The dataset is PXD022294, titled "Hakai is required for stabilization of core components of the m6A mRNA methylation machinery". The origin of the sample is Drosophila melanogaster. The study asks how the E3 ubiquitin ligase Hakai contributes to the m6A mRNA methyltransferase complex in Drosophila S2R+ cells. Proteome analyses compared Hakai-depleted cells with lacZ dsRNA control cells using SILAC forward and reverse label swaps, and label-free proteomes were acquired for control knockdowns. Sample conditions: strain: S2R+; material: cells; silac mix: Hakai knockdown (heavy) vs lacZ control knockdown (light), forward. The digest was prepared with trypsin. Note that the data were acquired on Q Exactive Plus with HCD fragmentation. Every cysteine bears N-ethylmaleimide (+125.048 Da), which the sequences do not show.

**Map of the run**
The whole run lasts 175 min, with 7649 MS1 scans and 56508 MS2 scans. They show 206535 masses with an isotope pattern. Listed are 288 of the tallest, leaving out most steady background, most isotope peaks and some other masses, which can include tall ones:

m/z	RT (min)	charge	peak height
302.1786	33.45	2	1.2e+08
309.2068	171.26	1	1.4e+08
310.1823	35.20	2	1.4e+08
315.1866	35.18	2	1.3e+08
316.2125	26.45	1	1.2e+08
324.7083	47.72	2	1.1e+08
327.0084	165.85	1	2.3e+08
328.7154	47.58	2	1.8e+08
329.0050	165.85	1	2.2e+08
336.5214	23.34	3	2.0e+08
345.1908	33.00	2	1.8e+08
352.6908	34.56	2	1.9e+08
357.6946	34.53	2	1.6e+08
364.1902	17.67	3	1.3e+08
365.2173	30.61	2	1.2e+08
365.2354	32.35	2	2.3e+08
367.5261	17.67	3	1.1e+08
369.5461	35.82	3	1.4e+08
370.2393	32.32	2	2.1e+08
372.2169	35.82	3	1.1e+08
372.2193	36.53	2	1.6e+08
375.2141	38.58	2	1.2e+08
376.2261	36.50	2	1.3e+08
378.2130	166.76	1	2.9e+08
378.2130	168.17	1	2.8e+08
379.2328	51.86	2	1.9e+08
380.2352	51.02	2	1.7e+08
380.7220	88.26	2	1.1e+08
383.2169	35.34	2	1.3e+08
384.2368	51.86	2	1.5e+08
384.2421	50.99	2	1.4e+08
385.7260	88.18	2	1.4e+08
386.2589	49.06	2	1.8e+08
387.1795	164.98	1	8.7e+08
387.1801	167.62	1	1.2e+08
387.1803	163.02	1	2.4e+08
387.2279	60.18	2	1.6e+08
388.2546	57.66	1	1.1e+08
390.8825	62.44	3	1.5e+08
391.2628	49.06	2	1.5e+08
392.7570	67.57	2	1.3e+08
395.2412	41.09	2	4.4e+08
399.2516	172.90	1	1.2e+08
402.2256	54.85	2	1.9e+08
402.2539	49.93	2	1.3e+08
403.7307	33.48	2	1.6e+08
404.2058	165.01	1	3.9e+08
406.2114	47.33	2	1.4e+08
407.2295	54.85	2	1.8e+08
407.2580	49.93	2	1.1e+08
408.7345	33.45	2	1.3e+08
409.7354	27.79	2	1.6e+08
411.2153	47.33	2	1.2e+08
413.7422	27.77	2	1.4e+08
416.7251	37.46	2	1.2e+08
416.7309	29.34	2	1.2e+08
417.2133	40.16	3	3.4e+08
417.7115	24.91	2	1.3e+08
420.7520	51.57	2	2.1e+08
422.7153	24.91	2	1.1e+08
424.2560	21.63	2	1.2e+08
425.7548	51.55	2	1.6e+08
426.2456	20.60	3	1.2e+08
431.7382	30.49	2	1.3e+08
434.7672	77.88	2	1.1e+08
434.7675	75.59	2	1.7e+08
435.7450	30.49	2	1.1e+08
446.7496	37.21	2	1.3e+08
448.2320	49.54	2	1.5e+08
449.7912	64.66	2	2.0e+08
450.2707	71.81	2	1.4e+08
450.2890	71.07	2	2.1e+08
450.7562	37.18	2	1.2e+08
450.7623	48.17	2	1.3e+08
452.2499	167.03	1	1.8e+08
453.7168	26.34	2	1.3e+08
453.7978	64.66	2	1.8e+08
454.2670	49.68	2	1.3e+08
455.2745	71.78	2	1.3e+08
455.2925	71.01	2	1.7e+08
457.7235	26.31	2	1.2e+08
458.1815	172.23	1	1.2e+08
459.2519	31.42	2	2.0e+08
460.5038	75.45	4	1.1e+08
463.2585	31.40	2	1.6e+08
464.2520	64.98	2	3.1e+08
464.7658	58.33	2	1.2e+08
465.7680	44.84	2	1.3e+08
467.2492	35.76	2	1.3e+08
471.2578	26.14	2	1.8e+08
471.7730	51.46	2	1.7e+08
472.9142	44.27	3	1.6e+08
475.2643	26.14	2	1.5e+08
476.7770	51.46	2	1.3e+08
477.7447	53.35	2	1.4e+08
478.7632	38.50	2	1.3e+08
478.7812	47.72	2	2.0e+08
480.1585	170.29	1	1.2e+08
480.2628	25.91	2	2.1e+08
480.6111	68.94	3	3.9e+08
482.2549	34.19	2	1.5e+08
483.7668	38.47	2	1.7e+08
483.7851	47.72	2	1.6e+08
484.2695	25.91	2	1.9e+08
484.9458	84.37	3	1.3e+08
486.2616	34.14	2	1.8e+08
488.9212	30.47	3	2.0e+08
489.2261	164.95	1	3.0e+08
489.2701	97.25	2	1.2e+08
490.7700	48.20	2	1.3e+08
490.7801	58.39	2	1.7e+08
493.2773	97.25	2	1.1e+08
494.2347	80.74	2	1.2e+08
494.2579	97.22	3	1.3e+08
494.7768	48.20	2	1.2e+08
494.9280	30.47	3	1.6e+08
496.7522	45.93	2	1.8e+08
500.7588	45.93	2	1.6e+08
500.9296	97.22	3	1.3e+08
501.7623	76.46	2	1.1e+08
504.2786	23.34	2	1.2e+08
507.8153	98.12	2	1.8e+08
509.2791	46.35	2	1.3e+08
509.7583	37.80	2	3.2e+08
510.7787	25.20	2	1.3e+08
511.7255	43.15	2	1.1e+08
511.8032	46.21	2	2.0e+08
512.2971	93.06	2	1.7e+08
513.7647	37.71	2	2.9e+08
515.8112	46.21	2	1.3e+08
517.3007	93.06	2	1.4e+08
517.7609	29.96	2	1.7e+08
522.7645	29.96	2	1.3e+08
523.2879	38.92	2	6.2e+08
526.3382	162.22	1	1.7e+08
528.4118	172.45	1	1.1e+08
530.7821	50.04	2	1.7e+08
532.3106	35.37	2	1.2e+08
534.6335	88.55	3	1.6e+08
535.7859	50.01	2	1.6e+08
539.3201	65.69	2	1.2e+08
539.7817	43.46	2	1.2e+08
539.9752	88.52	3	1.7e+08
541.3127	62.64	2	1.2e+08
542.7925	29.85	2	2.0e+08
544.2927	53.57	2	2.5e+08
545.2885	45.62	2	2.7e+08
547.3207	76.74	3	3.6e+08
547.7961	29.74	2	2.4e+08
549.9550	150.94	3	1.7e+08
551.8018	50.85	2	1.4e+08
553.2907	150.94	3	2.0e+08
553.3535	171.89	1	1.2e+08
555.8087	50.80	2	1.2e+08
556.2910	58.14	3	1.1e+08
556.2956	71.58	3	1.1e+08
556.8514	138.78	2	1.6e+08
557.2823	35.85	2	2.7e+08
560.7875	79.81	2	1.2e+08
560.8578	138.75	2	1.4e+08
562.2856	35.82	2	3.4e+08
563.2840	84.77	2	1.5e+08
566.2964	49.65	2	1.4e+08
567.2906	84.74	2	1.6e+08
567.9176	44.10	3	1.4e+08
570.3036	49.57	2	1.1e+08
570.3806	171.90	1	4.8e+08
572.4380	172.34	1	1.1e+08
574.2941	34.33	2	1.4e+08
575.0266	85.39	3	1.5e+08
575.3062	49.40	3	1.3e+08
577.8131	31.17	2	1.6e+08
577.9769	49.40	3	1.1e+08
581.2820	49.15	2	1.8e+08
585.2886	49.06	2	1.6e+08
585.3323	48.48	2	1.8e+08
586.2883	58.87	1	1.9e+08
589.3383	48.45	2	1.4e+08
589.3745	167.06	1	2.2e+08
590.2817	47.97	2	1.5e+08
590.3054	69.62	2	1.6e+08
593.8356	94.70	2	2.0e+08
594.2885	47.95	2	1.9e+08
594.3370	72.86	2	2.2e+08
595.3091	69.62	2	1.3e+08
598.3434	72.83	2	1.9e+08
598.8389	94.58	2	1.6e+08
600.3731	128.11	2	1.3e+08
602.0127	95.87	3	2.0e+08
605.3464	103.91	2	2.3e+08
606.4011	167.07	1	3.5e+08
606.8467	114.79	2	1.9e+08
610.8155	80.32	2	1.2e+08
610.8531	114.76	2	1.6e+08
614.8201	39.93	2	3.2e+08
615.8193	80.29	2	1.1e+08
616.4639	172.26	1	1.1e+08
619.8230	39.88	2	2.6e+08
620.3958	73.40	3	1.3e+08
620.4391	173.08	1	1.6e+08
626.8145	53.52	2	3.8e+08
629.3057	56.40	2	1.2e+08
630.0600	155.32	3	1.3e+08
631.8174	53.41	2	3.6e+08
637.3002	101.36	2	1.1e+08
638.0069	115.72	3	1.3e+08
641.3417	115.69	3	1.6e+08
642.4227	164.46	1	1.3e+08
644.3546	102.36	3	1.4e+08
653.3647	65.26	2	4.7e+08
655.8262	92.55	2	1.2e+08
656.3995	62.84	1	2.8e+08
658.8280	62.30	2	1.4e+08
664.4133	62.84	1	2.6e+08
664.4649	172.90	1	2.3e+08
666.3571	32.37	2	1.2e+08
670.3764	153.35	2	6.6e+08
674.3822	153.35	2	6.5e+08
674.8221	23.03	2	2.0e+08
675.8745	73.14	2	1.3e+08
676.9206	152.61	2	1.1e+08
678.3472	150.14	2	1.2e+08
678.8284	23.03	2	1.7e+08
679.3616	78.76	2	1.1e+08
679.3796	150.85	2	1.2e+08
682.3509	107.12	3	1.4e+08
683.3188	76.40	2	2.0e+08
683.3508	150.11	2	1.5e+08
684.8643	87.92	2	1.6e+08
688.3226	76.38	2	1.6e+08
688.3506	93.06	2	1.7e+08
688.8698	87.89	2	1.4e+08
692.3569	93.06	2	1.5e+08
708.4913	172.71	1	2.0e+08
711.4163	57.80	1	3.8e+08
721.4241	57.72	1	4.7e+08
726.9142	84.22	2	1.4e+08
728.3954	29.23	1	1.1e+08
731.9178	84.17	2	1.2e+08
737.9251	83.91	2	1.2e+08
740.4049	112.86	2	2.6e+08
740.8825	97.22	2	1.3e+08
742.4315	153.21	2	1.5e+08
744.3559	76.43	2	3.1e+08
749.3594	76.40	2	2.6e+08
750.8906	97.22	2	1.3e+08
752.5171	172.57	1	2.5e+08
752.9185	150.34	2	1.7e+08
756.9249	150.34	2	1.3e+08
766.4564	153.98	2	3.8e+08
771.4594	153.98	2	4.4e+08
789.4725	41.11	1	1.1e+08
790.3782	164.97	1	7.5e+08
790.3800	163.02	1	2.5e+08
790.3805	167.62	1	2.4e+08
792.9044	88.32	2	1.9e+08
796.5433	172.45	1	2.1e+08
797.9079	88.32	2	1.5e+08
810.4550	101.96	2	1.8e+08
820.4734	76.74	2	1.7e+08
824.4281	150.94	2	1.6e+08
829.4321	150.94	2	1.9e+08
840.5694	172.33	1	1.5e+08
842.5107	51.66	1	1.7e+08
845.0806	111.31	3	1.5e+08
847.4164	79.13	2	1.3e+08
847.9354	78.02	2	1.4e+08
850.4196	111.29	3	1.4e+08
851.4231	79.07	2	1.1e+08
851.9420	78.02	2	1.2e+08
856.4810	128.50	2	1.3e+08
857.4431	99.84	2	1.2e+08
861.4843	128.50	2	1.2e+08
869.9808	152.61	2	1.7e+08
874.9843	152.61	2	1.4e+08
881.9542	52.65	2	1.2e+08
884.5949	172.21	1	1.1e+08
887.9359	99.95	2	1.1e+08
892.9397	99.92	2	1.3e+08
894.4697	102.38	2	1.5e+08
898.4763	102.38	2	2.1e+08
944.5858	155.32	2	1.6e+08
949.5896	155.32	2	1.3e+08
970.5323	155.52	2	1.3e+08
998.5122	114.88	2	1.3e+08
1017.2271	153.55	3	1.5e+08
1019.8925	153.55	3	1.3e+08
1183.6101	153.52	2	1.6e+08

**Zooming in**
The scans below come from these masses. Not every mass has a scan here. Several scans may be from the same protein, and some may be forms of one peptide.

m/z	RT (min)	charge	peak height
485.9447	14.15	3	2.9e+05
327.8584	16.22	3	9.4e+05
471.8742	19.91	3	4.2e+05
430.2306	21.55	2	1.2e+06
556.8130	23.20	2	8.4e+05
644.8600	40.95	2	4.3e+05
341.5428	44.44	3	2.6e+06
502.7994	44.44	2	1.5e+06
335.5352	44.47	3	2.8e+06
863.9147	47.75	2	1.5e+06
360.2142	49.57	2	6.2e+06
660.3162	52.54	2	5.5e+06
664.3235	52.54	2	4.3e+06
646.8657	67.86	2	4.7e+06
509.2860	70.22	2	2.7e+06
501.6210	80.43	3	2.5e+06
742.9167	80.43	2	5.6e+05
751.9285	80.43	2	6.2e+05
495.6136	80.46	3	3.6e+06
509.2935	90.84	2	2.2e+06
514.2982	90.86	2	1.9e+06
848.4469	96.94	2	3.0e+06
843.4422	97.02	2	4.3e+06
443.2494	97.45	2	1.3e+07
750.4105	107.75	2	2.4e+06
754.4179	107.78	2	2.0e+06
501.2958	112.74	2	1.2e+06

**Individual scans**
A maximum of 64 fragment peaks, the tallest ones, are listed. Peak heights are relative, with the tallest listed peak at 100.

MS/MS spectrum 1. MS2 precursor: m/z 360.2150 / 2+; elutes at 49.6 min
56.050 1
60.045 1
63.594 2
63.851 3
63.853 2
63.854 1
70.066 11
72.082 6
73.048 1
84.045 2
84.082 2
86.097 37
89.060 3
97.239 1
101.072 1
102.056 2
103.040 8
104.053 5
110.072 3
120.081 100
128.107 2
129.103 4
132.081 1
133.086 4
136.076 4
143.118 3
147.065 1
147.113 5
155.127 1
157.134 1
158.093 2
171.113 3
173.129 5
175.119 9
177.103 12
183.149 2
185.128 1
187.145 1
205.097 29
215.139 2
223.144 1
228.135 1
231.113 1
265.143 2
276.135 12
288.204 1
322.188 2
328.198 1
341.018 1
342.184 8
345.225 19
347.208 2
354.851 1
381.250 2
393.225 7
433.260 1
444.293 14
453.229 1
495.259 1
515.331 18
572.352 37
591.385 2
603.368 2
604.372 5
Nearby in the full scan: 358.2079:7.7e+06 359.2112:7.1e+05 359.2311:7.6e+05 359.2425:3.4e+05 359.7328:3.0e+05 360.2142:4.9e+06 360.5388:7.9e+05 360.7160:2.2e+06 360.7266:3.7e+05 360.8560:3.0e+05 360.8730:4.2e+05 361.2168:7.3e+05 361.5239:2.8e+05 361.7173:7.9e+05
Labelled peaks:
175.12,y1+
288.20,y2+
345.23,y3+
444.29,y4+
515.33,y5+
572.35,y6+
205.10,b2+
276.14,b3+
158.09,y1-NH3+
328.20,y3-NH3+
177.10,a2+
143.12,AV-CO internal
171.11,AV internal
228.14,GAV internal
72.08,imm(V)
86.10,imm(L/I)
120.08,imm(F)
First choice: FGAVGLR
Certainty: 0.99

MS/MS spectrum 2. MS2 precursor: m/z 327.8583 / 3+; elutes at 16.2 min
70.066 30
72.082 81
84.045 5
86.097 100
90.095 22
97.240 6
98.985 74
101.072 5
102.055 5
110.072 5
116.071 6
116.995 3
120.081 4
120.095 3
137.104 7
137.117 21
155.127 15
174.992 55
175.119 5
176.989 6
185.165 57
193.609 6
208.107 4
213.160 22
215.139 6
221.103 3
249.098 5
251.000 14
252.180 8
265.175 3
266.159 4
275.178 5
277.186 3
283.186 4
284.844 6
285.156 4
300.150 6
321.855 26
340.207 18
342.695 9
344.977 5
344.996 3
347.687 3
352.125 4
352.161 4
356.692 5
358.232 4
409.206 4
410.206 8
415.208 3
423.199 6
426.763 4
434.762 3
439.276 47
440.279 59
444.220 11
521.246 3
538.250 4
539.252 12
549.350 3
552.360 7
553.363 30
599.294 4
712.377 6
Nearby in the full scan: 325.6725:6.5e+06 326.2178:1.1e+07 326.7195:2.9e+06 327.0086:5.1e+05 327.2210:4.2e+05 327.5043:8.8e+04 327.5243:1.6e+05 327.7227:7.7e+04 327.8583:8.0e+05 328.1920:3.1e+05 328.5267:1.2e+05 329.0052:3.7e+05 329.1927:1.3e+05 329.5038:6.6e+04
Labelled peaks:
155.13,y1+
252.18,y2+
549.35,y5+
275.18,y5++
358.23,y6++
426.76,y7++
284.84,y7+++
137.12,y1-H2O+
249.10,b2-H2O+
415.21,b3-H2O+
208.11,b3-H2O++
599.29,b5-H2O+
300.15,b5-H2O++
712.38,b6-H2O+
356.69,b6-H2O++
102.06,a1+
321.86,p-H2O+++
70.07,imm(P)
84.05,imm(E-H2O)
86.10,imm(L/I)
110.07,imm(H)
First choice: EHR(+10)PSLPK(+8)
Certainty: 0.70

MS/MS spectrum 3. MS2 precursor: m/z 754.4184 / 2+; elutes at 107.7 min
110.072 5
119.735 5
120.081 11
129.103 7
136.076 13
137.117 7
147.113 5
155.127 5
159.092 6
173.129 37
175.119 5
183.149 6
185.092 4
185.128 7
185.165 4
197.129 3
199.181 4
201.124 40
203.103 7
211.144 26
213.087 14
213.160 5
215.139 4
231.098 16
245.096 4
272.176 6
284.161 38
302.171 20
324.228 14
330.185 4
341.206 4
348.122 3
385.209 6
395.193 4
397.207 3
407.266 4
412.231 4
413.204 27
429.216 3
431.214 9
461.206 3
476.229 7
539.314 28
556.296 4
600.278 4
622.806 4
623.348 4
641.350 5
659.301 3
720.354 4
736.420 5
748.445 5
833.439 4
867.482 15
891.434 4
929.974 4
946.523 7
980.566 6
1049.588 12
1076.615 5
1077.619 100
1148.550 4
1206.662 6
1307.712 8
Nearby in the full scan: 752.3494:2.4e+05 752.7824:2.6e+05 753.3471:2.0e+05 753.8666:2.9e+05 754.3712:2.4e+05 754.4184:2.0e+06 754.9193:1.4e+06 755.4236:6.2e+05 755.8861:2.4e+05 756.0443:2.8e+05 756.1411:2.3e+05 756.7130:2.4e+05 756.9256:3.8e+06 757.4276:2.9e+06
Labelled peaks:
155.13,y1+
341.21,y2+
556.30,y4+
867.48,y7+
980.57,y8+
1077.62,y9+
539.31,y9++
1206.66,y10+
1307.71,y11+
201.12,b2+
302.17,b3+
431.21,b4+
641.35,b6+
137.12,y1-H2O+
284.16,b3-H2O+
413.20,b4-H2O+
736.42,b7-H2O+
173.13,a2+
183.15,PL-CO internal
197.13,LT-H2O internal
203.10,TE-CO internal
211.14,PL internal
213.09,TE-H2O internal
215.14,LT internal
231.10,TE internal
324.23,PLI internal
600.28,PTSQW internal
159.09,imm(W)
First choice: SLTEPLIPTSQWK(+8)
Certainty: 0.99

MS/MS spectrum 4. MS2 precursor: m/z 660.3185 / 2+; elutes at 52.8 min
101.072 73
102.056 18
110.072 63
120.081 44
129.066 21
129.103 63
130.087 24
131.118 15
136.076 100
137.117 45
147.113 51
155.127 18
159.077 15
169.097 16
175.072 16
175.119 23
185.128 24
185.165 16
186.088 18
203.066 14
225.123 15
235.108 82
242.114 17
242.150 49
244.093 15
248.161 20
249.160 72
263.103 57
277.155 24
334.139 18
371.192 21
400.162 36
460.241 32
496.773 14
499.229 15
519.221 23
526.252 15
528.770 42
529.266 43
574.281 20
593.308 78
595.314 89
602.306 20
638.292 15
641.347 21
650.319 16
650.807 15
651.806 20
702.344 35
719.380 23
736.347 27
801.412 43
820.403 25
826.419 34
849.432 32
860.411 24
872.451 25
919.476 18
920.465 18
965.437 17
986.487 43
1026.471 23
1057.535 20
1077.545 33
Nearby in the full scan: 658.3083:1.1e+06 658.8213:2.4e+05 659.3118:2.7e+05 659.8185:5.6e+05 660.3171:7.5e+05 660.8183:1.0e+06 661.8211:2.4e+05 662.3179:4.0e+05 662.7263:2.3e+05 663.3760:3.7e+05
Labelled peaks:
147.11,y1+
248.16,y2+
460.24,y4+
574.28,y5+
702.34,y6+
801.41,y7+
872.45,y8+
986.49,y9+
1057.54,y10+
529.27,y10++
263.10,b2+
334.14,b3+
519.22,b5+
129.10,y1-H2O+
130.09,y1-NH3+
235.11,a2+
651.81,p-NH3++
101.07,imm(Q)
120.08,imm(F)
First choice: DFANAVQNPDTK
Certainty: 0.99

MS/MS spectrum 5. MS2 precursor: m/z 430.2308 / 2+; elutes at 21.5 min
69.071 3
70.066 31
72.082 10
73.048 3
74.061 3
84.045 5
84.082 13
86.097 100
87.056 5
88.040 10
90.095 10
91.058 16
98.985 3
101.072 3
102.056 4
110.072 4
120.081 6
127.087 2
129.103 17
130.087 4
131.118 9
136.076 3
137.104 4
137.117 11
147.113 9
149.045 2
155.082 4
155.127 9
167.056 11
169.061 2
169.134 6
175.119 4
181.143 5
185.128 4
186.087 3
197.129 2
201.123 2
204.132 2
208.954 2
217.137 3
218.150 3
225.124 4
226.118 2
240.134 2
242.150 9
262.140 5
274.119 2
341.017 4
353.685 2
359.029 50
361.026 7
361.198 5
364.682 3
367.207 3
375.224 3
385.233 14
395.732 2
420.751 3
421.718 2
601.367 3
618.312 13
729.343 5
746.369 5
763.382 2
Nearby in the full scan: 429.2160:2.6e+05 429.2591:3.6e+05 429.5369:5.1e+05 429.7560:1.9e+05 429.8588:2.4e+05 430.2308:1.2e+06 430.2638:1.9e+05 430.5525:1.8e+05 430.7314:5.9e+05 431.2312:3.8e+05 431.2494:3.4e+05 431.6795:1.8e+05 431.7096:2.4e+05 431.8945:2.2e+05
Labelled peaks:
147.11,y1+
262.14,y2+
375.22,y3+
618.31,y5+
746.37,y6+
242.15,b2+
129.10,y1-H2O+
130.09,y1-NH3+
729.34,y6-NH3+
364.68,y6-H2O++
225.12,b2-NH3+
421.72,p-NH3++
84.05,imm(E-H2O)
84.08,imm(K-NH3)
86.10,imm(L/I)
87.06,imm(N)
88.04,imm(D)
101.07,imm(Q)
102.06,imm(E)
First choice: IQNELDK
Certainty: 0.98

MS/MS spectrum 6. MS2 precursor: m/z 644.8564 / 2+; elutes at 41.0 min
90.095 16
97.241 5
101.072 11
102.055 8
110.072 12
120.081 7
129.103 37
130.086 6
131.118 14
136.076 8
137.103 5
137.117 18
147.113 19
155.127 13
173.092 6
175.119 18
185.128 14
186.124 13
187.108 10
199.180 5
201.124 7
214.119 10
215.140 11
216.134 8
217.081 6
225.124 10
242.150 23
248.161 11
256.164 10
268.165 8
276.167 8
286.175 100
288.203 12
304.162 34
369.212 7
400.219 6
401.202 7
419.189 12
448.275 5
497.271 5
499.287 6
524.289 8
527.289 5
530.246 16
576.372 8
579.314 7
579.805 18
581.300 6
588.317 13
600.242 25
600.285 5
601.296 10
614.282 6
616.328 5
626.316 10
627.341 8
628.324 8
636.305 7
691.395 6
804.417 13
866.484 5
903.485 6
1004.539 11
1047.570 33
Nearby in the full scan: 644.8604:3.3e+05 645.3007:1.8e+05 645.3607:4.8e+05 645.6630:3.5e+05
Compared with scan 5, the neutral mass is about 429.25 Da heavier. The peaks in common include scan 5's b2+ and y1+. Shifted by that mass: scan 5's y2+ to 691.40 (y6+ here), y5+ to 1047.57 (y9+ here).
Labelled peaks:
147.11,y1+
248.16,y2+
448.28,y4+
576.37,y5+
691.40,y6+
1047.57,y9+
524.29,y9++
588.32,y10++
242.15,b2+
129.10,y1-H2O+
130.09,y1-NH3+
579.31,y10-H2O++
579.81,y10-NH3++
225.12,b2-NH3+
101.07,imm(Q)
102.06,imm(E)
First choice: IQNELDKSLTK
Certainty: 0.90

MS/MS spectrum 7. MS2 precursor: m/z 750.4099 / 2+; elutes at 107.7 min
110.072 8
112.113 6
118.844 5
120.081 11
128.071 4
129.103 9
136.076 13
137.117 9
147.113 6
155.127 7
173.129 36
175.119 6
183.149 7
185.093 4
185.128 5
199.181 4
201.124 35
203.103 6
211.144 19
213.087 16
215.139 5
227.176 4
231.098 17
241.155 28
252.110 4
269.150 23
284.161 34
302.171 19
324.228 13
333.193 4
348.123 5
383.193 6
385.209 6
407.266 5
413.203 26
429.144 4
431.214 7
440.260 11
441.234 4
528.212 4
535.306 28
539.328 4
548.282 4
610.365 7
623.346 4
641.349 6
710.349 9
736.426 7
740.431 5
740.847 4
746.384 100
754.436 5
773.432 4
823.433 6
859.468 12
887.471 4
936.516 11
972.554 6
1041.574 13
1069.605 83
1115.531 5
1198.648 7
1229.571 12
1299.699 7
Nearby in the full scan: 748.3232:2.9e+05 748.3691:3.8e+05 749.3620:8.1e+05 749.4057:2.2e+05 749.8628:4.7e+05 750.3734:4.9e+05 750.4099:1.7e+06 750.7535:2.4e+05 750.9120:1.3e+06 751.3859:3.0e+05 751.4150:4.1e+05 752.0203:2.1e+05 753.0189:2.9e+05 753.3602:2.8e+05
Relative to scan 3, this peptide measures about 8.02 Da lighter. Recurring here: that scan's b2+, b3+, b4+ and b6+. Shifted by that mass: scan 3's y1+ to 147.11, y2+ to 333.19, y4+ to 548.28, y7+ to 859.47, y8+ to 972.55.
Labelled peaks:
147.11,y1+
333.19,y2+
548.28,y4+
746.38,y6+
859.47,y7+
972.55,y8+
1069.61,y9+
535.31,y9++
1198.65,y10+
1299.70,y11+
201.12,b2+
302.17,b3+
431.21,b4+
641.35,b6+
754.44,b7+
129.10,y1-H2O+
284.16,b3-H2O+
413.20,b4-H2O+
623.35,b6-H2O+
736.43,b7-H2O+
173.13,a2+
183.15,PL-CO internal
199.18,LI-CO internal
203.10,TE-CO internal
211.14,PL internal
213.09,TE-H2O internal
215.14,LT internal
227.18,LI internal
231.10,TE internal
324.23,PLI internal
441.23,LTEP internal
First choice: SLTEPLIPTSQWK
Certainty: 0.99

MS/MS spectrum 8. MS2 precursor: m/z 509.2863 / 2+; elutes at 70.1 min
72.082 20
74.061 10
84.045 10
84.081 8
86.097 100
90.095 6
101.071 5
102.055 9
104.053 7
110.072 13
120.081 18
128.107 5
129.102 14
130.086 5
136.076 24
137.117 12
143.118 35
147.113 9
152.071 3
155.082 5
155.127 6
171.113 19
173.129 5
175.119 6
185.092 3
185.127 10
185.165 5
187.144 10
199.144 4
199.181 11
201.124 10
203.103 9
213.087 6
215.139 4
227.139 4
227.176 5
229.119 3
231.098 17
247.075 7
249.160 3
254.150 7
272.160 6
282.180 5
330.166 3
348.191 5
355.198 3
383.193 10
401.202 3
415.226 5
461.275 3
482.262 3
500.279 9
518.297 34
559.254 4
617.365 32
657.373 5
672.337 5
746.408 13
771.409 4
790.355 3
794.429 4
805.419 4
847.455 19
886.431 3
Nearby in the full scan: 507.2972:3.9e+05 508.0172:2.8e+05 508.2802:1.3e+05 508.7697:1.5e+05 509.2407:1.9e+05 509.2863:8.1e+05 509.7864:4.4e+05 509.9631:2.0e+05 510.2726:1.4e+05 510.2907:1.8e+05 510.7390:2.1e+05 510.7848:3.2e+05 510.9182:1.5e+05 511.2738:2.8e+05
Labelled peaks:
185.13,y1+
348.19,y2+
461.28,y3+
518.30,y4+
617.37,y5+
746.41,y6+
847.46,y7+
171.11,b2+
272.16,b3+
401.20,b4+
415.23,y7-H2O++
254.15,b3-H2O+
383.19,b4-H2O+
482.26,b5-H2O+
143.12,a2+
187.14,LT-CO internal
201.12,EV-CO internal
203.10,TE-CO internal
213.09,TE-H2O internal
215.14,LT internal
229.12,EV internal
231.10,TE internal
330.17,TEV internal
72.08,imm(V)
74.06,imm(T)
84.05,imm(E-H2O)
86.10,imm(L/I)
102.06,imm(E)
136.08,imm(Y)
First choice: GLTEVGLYR(+10)
Certainty: 0.99

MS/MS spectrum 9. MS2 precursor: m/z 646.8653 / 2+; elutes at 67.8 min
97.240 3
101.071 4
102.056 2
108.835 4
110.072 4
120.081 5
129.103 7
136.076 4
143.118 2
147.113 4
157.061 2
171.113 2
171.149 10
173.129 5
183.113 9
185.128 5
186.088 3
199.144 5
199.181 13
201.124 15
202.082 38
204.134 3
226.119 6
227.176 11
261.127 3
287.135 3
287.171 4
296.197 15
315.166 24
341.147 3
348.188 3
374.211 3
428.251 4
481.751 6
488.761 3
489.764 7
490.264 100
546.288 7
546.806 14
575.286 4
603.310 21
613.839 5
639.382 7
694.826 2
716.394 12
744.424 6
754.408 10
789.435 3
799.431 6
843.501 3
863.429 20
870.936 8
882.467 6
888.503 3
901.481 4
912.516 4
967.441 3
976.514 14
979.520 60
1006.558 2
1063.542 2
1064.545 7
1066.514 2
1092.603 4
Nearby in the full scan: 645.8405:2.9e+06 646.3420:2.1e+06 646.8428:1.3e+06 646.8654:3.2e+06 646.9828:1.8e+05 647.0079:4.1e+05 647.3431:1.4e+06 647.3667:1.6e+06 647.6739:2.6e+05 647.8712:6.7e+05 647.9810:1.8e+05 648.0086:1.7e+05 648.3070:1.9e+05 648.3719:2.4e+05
Labelled peaks:
185.13,y1+
639.38,y6+
754.41,y7+
882.47,y8+
979.52,y9+
490.26,y9++
1092.60,y10+
546.81,y10++
201.12,b2+
481.75,y9-NH3++
183.11,b2-H2O+
296.20,b3-H2O+
173.13,a2+
186.09,GQ internal
226.12,PQ internal
341.15,PQD internal
101.07,imm(Q)
First choice: VTIPQDGQGVIR(+10)
Certainty: 0.99

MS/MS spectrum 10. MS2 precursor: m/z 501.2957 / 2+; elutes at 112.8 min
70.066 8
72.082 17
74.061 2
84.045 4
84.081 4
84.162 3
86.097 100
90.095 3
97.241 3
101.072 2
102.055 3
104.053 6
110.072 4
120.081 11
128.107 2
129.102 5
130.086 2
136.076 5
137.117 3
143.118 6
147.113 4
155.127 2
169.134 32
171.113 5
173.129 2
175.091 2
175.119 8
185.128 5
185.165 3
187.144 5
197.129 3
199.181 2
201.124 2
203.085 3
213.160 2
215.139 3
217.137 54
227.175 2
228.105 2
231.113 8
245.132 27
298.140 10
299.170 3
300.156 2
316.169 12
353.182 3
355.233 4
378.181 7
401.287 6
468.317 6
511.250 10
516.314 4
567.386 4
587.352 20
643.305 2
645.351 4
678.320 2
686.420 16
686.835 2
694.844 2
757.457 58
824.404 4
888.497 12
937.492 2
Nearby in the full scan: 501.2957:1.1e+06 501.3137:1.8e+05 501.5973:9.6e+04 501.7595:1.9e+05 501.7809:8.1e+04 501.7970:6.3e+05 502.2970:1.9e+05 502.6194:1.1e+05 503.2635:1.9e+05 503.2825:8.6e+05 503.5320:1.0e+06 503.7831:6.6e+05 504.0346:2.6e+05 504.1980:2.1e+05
Labelled peaks:
175.12,y1+
401.29,y3+
516.31,y4+
587.35,y5+
686.42,y6+
757.46,y7+
888.50,y8+
245.13,b2+
316.17,b3+
217.14,a2+
143.12,AV-CO internal
171.11,AV internal
175.09,MA-CO internal
199.18,LL-CO internal
203.09,MA internal
227.18,LL internal
300.16,ADL internal
72.08,imm(V)
86.10,imm(L/I)
104.05,imm(M)
First choice: IMAVADLLR
Certainty: 0.99

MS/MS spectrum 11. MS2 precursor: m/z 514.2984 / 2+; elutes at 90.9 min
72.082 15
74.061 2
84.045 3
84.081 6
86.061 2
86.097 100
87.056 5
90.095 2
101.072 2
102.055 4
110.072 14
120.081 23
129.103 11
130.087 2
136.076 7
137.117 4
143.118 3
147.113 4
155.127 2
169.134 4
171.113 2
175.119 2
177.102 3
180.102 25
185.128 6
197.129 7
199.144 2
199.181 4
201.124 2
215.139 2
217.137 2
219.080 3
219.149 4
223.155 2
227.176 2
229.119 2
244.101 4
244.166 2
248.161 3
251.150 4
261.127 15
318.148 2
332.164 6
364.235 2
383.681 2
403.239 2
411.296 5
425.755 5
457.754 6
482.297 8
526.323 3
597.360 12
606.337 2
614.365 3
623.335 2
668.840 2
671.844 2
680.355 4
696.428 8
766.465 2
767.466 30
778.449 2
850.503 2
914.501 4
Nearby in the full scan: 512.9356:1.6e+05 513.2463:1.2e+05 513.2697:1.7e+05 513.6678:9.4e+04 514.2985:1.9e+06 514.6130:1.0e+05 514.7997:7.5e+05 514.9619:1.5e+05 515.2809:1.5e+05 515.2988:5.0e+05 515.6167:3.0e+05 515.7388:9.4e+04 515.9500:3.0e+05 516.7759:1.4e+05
Labelled peaks:
185.13,y1+
411.30,y3+
526.32,y4+
597.36,y5+
696.43,y6+
767.47,y7+
914.50,y8+
457.75,y8++
261.13,b2+
332.16,b3+
850.50,y8-CH4SO+
425.76,y8-CH4SO++
197.13,b2-CH4SO+
482.30,p-CH4SO++
143.12,AV-CO internal
171.11,AV internal
199.18,LL-CO internal
201.12,DL-CO internal
219.08,M(ox)A internal
227.18,LL internal
229.12,DL internal
318.15,M(ox)AV internal
72.08,imm(V)
86.10,imm(L/I)
First choice: IM(ox)AVADLLR(+10)
Certainty: 0.99

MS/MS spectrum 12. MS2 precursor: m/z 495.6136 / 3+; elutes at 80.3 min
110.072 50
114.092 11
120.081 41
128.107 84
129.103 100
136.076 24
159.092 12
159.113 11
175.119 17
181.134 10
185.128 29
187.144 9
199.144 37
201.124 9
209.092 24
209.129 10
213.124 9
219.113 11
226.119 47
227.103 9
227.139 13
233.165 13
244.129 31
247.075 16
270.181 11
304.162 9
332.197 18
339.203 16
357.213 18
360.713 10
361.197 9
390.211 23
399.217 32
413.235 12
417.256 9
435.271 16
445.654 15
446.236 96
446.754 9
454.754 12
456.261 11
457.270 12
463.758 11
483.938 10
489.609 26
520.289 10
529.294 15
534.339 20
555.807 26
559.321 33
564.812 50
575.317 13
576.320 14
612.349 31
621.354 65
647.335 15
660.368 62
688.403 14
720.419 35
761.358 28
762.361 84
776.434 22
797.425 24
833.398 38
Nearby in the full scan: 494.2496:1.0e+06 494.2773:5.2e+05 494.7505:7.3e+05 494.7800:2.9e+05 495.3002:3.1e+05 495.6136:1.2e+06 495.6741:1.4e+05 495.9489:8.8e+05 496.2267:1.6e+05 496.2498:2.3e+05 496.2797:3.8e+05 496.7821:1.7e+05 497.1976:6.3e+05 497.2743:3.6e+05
Labelled peaks:
175.12,y1+
446.24,y4+
559.32,y5+
660.37,y6+
797.43,y7+
399.22,y7++
529.29,y9++
564.81,y10++
621.35,y11++
457.27,y12+++
244.13,b2+
357.21,b3+
575.32,b5+
688.40,b6+
413.24,b7++
463.76,b8++
612.35,b11++
390.21,y7-H2O++
446.75,y8-H2O++
520.29,y9-H2O++
555.81,y10-H2O++
226.12,b2-H2O+
227.10,b2-NH3+
339.20,b3-H2O+
454.75,b8-H2O++
489.61,p-H2O+++
185.13,LA internal
219.11,AF internal
332.20,LAF internal
110.07,imm(H)
120.08,imm(F)
First choice: DKLAFLHTLPSSR
Certainty: 0.99

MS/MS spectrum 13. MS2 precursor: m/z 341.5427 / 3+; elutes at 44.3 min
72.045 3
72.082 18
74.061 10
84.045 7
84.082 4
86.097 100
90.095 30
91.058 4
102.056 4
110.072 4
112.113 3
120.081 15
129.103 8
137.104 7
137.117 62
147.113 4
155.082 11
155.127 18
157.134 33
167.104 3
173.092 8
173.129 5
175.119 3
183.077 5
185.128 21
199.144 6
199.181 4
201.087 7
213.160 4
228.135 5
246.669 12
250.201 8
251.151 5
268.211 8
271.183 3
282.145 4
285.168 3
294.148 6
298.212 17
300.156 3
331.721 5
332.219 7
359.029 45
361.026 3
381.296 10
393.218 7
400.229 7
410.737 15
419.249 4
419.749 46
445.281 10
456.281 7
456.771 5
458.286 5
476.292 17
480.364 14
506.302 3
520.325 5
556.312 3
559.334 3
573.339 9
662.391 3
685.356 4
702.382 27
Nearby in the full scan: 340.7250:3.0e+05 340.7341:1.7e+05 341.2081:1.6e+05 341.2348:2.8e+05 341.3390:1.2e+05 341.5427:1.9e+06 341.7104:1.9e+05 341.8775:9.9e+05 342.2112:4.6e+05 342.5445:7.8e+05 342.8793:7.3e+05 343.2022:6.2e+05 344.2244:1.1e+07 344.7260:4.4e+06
Labelled peaks:
298.21,y2+
445.28,y3+
573.34,y4+
702.38,y5+
476.29,y7++
185.13,b2+
419.75,b7++
556.31,y4-NH3+
685.36,y5-NH3+
157.13,a2+
250.20,LK(+8) internal
84.05,imm(E-H2O)
86.10,imm(L/I)
102.06,imm(E)
120.08,imm(F)
First choice: ALK(+8)EQFLR(+10)
Certainty: 0.99

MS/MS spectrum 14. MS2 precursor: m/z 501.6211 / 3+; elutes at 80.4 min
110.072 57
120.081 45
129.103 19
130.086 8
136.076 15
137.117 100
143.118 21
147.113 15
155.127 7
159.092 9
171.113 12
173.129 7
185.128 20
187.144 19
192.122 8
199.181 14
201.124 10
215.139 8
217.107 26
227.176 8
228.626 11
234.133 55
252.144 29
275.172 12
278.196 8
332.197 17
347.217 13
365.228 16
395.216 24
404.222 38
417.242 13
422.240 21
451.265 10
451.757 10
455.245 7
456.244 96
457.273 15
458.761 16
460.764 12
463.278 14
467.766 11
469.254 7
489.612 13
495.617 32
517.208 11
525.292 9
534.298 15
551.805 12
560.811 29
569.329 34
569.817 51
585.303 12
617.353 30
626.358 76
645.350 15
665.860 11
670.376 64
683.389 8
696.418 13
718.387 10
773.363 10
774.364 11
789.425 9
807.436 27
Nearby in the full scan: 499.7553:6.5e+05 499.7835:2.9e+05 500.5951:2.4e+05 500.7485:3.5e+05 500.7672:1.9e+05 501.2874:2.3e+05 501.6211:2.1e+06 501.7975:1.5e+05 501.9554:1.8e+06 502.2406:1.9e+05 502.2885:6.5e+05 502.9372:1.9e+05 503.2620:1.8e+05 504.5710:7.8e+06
Labelled peaks:
185.13,y1+
456.24,y4+
228.63,y4++
569.33,y5+
670.38,y6+
807.44,y7+
404.22,y7++
460.76,y8++
534.30,y9++
569.82,y10++
626.36,y11++
463.28,y12+++
252.14,b2+
365.23,b3+
696.42,b6+
417.24,b7++
467.77,b8++
789.43,y7-H2O+
395.22,y7-H2O++
451.76,y8-H2O++
525.29,y9-H2O++
560.81,y10-H2O++
617.35,y11-H2O++
234.13,b2-H2O+
347.22,b3-H2O+
458.76,b8-H2O++
495.62,p-H2O+++
187.14,TL-CO internal
215.14,TL internal
332.20,LAF internal
469.25,AFLH internal
110.07,imm(H)
120.08,imm(F)
First choice: DK(+8)LAFLHTLPSSR(+10)
Certainty: 0.99

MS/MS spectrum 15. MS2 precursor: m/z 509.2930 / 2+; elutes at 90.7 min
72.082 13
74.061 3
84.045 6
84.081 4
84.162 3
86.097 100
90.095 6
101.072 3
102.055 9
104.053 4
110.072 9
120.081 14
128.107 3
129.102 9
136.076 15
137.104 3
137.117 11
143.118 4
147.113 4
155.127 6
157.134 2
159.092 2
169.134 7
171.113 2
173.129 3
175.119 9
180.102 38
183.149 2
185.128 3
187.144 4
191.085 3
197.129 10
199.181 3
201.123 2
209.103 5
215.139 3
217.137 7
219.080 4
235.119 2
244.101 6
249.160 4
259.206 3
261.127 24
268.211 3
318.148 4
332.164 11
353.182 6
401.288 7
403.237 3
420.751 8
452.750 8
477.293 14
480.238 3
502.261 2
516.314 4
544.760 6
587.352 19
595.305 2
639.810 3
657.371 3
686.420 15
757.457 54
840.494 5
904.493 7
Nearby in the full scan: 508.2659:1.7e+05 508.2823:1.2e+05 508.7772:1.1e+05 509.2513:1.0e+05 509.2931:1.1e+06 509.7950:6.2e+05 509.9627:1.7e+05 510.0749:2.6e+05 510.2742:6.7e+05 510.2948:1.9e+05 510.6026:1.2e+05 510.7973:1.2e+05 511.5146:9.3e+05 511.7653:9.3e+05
Relative to scan 11, this peptide measures about 10.01 Da lighter. Recurring here: that scan's b2+ and b3+. Shifted by that mass: that scan's y1+ to 175.12, y3+ to 401.29, y4+ to 516.31, y5+ to 587.35, y6+ to 686.42.
Labelled peaks:
175.12,y1+
401.29,y3+
516.31,y4+
587.35,y5+
686.42,y6+
757.46,y7+
904.49,y8+
452.75,y8++
261.13,b2+
332.16,b3+
840.49,y8-CH4SO+
420.75,y8-CH4SO++
197.13,b2-CH4SO+
477.29,p-CH4SO++
143.12,AV-CO internal
171.11,AV internal
191.09,M(ox)A-CO internal
219.08,M(ox)A internal
318.15,M(ox)AV internal
72.08,imm(V)
86.10,imm(L/I)
104.05,imm(M)
First choice: IM(ox)AVADLLR
Certainty: 0.99

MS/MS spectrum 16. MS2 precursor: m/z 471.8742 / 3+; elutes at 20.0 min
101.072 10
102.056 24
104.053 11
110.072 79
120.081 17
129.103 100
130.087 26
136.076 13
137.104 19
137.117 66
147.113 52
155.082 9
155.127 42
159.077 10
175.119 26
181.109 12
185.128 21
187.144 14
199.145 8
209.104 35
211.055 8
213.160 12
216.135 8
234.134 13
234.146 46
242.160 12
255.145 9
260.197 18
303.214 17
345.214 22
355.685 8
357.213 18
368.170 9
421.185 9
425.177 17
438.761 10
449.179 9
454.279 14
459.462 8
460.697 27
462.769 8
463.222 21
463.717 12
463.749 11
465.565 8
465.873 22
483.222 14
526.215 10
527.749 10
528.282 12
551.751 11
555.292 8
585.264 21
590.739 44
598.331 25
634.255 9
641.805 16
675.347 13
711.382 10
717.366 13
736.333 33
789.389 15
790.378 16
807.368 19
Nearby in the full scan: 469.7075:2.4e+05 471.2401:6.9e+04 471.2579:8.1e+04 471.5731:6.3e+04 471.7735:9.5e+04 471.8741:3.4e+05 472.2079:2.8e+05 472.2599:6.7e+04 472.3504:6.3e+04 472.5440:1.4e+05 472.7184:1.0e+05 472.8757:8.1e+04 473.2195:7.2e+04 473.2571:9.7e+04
Labelled peaks:
147.11,y1+
234.15,y2+
483.22,y8++
551.75,y9++
368.17,y9+++
449.18,b4+
425.18,b7++
460.70,b8++
526.22,b9++
590.74,b10++
634.26,b11++
129.10,y1-H2O+
130.09,y1-NH3+
216.14,y2-H2O+
155.08,a2+
421.19,a4+
465.87,p-H2O+++
101.07,imm(Q)
102.06,imm(E)
104.05,imm(M)
110.07,imm(H)
First choice: (pyro)-QAEHERDAMESK
Certainty: 0.99

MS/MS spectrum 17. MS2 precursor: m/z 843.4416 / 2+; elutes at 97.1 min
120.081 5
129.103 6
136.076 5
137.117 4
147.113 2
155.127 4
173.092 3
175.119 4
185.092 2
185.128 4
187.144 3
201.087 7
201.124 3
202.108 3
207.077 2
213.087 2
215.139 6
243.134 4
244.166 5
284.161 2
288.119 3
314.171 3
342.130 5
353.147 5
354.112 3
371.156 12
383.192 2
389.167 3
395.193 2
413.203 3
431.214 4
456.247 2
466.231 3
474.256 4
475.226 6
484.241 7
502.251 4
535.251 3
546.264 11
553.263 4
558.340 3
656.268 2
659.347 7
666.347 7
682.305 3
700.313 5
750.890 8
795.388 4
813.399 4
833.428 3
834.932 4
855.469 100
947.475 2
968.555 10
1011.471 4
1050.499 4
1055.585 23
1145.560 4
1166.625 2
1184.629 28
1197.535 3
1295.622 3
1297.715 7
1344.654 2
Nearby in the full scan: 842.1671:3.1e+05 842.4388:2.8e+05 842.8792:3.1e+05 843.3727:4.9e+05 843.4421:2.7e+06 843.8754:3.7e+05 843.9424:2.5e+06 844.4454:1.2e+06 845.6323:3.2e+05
Labelled peaks:
175.12,y1+
475.23,y4+
546.26,y5+
659.35,y6+
855.47,y8+
968.56,y9+
1055.59,y10+
1184.63,y11+
1297.72,y12+
201.09,b2+
288.12,b3+
389.17,b4+
502.25,b5+
1166.63,y11-H2O+
371.16,b4-H2O+
484.24,b5-H2O+
700.31,b7-H2O+
813.40,b8-H2O+
173.09,a2+
474.26,a5+
834.93,p-NH3++
185.13,IA internal
187.14,TI-CO internal
201.12,SL internal
215.14,TI internal
243.13,IE internal
431.21,ESTI internal
First choice: AESTIESLPVIAGNER
Certainty: 0.99

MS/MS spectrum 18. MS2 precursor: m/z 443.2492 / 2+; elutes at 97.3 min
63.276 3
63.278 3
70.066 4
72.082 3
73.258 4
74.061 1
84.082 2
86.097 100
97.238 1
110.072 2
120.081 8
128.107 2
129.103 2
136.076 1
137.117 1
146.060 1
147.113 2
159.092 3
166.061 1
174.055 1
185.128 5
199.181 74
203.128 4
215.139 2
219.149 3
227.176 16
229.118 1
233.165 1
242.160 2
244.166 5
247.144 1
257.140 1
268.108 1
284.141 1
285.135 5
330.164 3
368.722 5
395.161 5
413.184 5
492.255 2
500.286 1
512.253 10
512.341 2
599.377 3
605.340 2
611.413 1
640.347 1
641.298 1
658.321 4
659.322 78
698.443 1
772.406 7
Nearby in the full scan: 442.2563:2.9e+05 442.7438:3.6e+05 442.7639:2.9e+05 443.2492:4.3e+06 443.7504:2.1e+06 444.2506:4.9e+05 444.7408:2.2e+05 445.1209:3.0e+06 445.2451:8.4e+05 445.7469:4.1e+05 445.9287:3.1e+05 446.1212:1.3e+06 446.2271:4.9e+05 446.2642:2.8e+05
Labelled peaks: none made
First choice: none found

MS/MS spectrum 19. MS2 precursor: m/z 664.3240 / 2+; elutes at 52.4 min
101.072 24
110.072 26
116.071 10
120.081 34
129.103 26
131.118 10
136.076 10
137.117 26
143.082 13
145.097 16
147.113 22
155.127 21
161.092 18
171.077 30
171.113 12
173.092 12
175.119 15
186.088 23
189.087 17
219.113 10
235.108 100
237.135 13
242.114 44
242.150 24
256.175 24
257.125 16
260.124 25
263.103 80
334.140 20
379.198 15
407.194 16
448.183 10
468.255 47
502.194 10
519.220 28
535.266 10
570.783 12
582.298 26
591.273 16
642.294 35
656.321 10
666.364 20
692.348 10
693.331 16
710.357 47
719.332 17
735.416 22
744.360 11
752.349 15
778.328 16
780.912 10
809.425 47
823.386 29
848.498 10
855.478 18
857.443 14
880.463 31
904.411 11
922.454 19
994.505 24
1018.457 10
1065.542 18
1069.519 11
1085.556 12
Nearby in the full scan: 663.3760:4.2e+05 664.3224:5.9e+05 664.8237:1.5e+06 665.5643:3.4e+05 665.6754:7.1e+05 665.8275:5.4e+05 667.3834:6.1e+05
Against scan 4, this peptide measures about 8.01 Da heavier. Shared peaks include that scan's b2+, b3+ and b5+. Moved by the same mass: scan 4's y1+ to 155.13, y2+ to 256.18, y4+ to 468.26, y5+ to 582.30, y6+ to 710.36.
Labelled peaks:
155.13,y1+
256.18,y2+
468.26,y4+
582.30,y5+
710.36,y6+
809.43,y7+
880.46,y8+
994.51,y9+
1065.54,y10+
263.10,b2+
334.14,b3+
448.18,b4+
519.22,b5+
137.12,y1-H2O+
692.35,y6-H2O+
693.33,y6-NH3+
502.19,b5-NH3+
235.11,a2+
171.11,AV internal
186.09,AN internal
219.11,FA internal
257.13,ANA internal
101.07,imm(Q)
120.08,imm(F)
First choice: DFANAVQNPDTK(+8)
Certainty: 0.99

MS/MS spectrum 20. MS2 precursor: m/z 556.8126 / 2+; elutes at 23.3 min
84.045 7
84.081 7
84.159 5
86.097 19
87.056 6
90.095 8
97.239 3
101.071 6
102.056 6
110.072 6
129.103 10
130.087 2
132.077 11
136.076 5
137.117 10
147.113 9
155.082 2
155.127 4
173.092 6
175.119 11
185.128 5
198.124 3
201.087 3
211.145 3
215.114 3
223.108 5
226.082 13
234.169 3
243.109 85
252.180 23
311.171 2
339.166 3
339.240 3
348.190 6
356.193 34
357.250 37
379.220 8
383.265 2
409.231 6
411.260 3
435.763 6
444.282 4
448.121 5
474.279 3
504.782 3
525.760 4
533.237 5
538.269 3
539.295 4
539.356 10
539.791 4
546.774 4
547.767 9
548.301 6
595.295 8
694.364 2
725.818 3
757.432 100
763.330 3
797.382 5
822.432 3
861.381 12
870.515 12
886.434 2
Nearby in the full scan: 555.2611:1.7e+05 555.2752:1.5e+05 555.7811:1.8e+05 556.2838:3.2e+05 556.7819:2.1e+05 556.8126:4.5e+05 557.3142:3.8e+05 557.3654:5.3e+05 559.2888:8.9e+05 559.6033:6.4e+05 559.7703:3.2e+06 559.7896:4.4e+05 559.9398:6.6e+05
Labelled peaks:
175.12,y1+
474.28,y4+
757.43,y7+
379.22,y7++
870.52,y8+
435.76,y8++
243.11,b2+
356.19,b3+
226.08,b2-NH3+
339.17,b3-NH3+
87.06,a1+
215.11,a2+
548.30,p-NH3++
211.15,IP internal
84.05,imm(Q-NH3)
84.08,imm(K-NH3)
86.10,imm(L/I)
101.07,imm(Q)
First choice: NQIPSVGNKR
Certainty: 0.50

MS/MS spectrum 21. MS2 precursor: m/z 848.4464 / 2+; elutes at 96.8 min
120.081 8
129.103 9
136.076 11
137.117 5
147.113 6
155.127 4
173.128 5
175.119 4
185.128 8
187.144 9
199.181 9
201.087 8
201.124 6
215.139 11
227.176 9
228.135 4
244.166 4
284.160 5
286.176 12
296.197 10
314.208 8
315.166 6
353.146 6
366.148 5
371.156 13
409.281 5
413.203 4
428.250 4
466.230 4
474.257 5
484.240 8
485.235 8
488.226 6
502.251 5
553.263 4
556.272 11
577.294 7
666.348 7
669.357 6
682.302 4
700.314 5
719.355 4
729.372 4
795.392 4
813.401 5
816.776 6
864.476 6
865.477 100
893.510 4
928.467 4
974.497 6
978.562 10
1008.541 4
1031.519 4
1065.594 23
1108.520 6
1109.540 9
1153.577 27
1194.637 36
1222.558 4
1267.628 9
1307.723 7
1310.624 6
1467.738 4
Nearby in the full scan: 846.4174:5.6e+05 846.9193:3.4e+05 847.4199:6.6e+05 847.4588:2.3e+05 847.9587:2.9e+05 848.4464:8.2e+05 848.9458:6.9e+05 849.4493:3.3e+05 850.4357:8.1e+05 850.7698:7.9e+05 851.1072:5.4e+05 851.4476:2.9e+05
Compared with scan 17, this peptide measures about 10.01 Da heavier. Recurring here: scan 17's b2+ and b5+. Moved by the same mass: that scan's y1+ to 185.13, y4+ to 485.24, y5+ to 556.27, y6+ to 669.36, y8+ to 865.48.
Labelled peaks:
185.13,y1+
485.24,y4+
556.27,y5+
669.36,y6+
865.48,y8+
978.56,y9+
1065.59,y10+
1194.64,y11+
1307.72,y12+
201.09,b2+
502.25,b5+
928.47,b9+
371.16,b4-H2O+
484.24,b5-H2O+
700.31,b7-H2O+
813.40,b8-H2O+
474.26,a5+
173.13,SL-CO internal
187.14,TI-CO internal
201.12,SL internal
215.14,TI internal
First choice: AESTIESLPVIAGNER(+10)
Certainty: 0.99

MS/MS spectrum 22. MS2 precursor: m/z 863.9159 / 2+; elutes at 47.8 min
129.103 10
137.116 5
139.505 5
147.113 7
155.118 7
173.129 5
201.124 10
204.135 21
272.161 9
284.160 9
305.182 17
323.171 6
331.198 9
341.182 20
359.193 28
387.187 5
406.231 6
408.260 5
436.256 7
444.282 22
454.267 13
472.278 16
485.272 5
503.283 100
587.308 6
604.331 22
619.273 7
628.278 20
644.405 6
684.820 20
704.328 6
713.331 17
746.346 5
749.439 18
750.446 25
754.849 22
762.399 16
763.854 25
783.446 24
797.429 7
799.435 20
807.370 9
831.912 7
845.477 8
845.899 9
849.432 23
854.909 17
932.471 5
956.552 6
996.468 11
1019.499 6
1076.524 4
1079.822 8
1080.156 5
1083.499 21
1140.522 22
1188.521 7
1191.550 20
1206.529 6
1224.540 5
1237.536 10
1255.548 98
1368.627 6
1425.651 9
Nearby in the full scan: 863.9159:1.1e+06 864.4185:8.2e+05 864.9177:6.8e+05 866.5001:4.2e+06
Labelled peaks:
147.11,y1+
204.14,y2+
305.18,y3+
406.23,y4+
503.28,y5+
604.33,y6+
762.40,y8+
849.43,y9+
996.47,y10+
1083.50,y11+
1140.52,y12+
1255.55,y13+
628.28,y13++
1368.63,y14+
684.82,y14++
1425.65,y15+
713.33,y15++
763.85,y16++
807.37,y17++
201.12,b2+
359.19,b4+
472.28,b5+
587.31,b6+
1224.54,b13+
129.10,y1-H2O+
485.27,y5-H2O+
932.47,y10-CH4SO+
1019.50,y11-CH4SO+
1076.52,y12-CH4SO+
1191.55,y13-CH4SO+
1237.54,y13-H2O+
619.27,y13-H2O++
704.33,y15-H2O++
754.85,y16-H2O++
284.16,b3-H2O+
341.18,b4-H2O+
454.27,b5-H2O+
1206.53,b13-H2O+
173.13,a2+
331.20,a4+
444.28,a5+
831.91,p-CH4SO++
854.91,p-H2O++
272.16,TGL internal
387.19,TGLN(deam) internal
First choice: LSTGLN(deam)GSM(ox)SGTTPTTGK
Certainty: 0.99

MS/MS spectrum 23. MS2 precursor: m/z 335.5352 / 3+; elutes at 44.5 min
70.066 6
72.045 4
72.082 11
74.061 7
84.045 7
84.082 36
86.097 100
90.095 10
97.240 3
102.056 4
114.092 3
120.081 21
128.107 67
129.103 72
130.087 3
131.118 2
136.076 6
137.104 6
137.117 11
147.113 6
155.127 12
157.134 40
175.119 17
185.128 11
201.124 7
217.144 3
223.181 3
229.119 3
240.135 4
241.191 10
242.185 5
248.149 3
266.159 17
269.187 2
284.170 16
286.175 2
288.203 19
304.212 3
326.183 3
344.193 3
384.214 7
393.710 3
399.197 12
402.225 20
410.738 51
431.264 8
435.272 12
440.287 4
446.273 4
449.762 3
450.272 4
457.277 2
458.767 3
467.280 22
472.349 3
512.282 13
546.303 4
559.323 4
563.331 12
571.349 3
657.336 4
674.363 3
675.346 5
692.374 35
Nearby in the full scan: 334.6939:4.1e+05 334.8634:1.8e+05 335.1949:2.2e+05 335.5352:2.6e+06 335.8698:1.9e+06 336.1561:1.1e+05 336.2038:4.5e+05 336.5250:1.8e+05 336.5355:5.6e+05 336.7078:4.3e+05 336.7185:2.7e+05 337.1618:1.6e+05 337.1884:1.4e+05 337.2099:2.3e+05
Labelled peaks:
175.12,y1+
288.20,y2+
435.27,y3+
563.33,y4+
692.37,y5+
410.74,y6++
467.28,y7++
185.13,b2+
546.30,y4-NH3+
674.36,y5-H2O+
675.35,y5-NH3+
402.23,y6-NH3++
458.77,y7-NH3++
157.13,a2+
242.19,LK internal
84.05,imm(E-H2O)
84.08,imm(K-NH3)
86.10,imm(L/I)
102.06,imm(E)
120.08,imm(F)
First choice: ALKEQFLR
Certainty: 0.99

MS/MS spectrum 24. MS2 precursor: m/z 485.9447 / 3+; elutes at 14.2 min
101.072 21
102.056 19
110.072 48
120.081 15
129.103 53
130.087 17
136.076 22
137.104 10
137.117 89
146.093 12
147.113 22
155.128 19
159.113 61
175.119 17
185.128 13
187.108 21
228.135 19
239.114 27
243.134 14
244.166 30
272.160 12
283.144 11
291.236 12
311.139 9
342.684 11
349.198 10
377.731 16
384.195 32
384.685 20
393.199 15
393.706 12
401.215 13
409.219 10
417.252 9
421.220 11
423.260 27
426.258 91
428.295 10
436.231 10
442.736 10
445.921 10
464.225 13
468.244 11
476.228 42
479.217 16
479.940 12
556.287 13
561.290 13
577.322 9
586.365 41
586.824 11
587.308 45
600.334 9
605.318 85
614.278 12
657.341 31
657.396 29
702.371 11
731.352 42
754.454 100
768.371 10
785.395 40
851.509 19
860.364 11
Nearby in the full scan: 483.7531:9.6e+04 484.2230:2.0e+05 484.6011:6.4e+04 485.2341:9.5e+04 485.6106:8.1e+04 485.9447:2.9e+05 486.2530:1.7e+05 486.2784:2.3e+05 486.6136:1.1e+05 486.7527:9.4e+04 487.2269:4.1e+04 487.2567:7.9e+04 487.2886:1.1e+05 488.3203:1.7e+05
Labelled peaks:
155.13,y1+
291.24,y2+
428.30,y3+
586.37,y5+
657.40,y6+
754.45,y7+
377.73,y7++
851.51,y8+
426.26,y8++
586.82,y11++
605.32,b5+
702.37,b6+
137.12,y1-H2O+
417.25,y8-H2O++
587.31,b5-H2O+
342.68,b6-H2O++
577.32,a5+
479.94,p-H2O+++
464.23,PASAH internal
600.33,PASAHK(+8) internal
110.07,imm(H)
120.08,imm(F)
136.08,imm(Y)
First choice: K(+8)FYGTPPASAHK(+8)K(+8)
Certainty: 0.99

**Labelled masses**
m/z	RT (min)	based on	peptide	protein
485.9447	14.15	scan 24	K(+8)FYGTPPASAHK(+8)K(+8)	tum
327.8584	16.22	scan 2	EHR(+10)PSLPK(+8) (uncertain)	tum, if the peptide is right
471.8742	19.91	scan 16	(pyro)-QAEHERDAMESK	tum
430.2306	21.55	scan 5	IQNELDK	tum
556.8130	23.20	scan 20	NQIPSVGNKR (uncertain)	tum, if the peptide is right
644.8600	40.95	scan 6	IQNELDKSLTK	tum
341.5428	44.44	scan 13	ALK(+8)EQFLR(+10)	tum
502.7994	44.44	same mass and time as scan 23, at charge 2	ALKEQFLR	tum
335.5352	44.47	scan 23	ALKEQFLR	tum
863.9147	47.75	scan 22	LSTGLN(deam)GSM(ox)SGTTPTTGK	tum
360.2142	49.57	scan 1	FGAVGLR	tum
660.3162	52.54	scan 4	DFANAVQNPDTK	tum
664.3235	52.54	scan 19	DFANAVQNPDTK(+8)	tum
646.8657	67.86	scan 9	VTIPQDGQGVIR(+10)	tum
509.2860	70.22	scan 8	GLTEVGLYR(+10)	tum
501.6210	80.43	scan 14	DK(+8)LAFLHTLPSSR(+10)	tum
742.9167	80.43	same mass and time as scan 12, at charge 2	DKLAFLHTLPSSR	tum
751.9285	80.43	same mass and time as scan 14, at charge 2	DK(+8)LAFLHTLPSSR(+10)	tum
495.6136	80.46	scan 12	DKLAFLHTLPSSR	tum
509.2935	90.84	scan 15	IM(ox)AVADLLR	tum
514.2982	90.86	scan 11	IM(ox)AVADLLR(+10)	tum
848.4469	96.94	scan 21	AESTIESLPVIAGNER(+10)	tum
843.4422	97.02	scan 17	AESTIESLPVIAGNER	tum
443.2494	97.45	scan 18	unknown	-
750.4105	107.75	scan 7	SLTEPLIPTSQWK	tum
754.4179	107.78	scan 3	SLTEPLIPTSQWK(+8)	tum
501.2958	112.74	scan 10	IMAVADLLR	tum

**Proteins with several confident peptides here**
- Scans 1, 3, 4, 5, 6, 7, 8, 9, 10, 11, 12, 13, 14, 15, 16, 17, 19, 21, 22, 23 and 24: 14 peptides of Rac GTPase-activating protein 1 (tum, Q9N9Z9). These scans cover residues 52-62, 86-106, 117-129, 196-213, 243-270, 341-347, 409-417, 427-434, 459-483 and 613-625 of its 625 residues. Scans 2 and 20 may belong here too.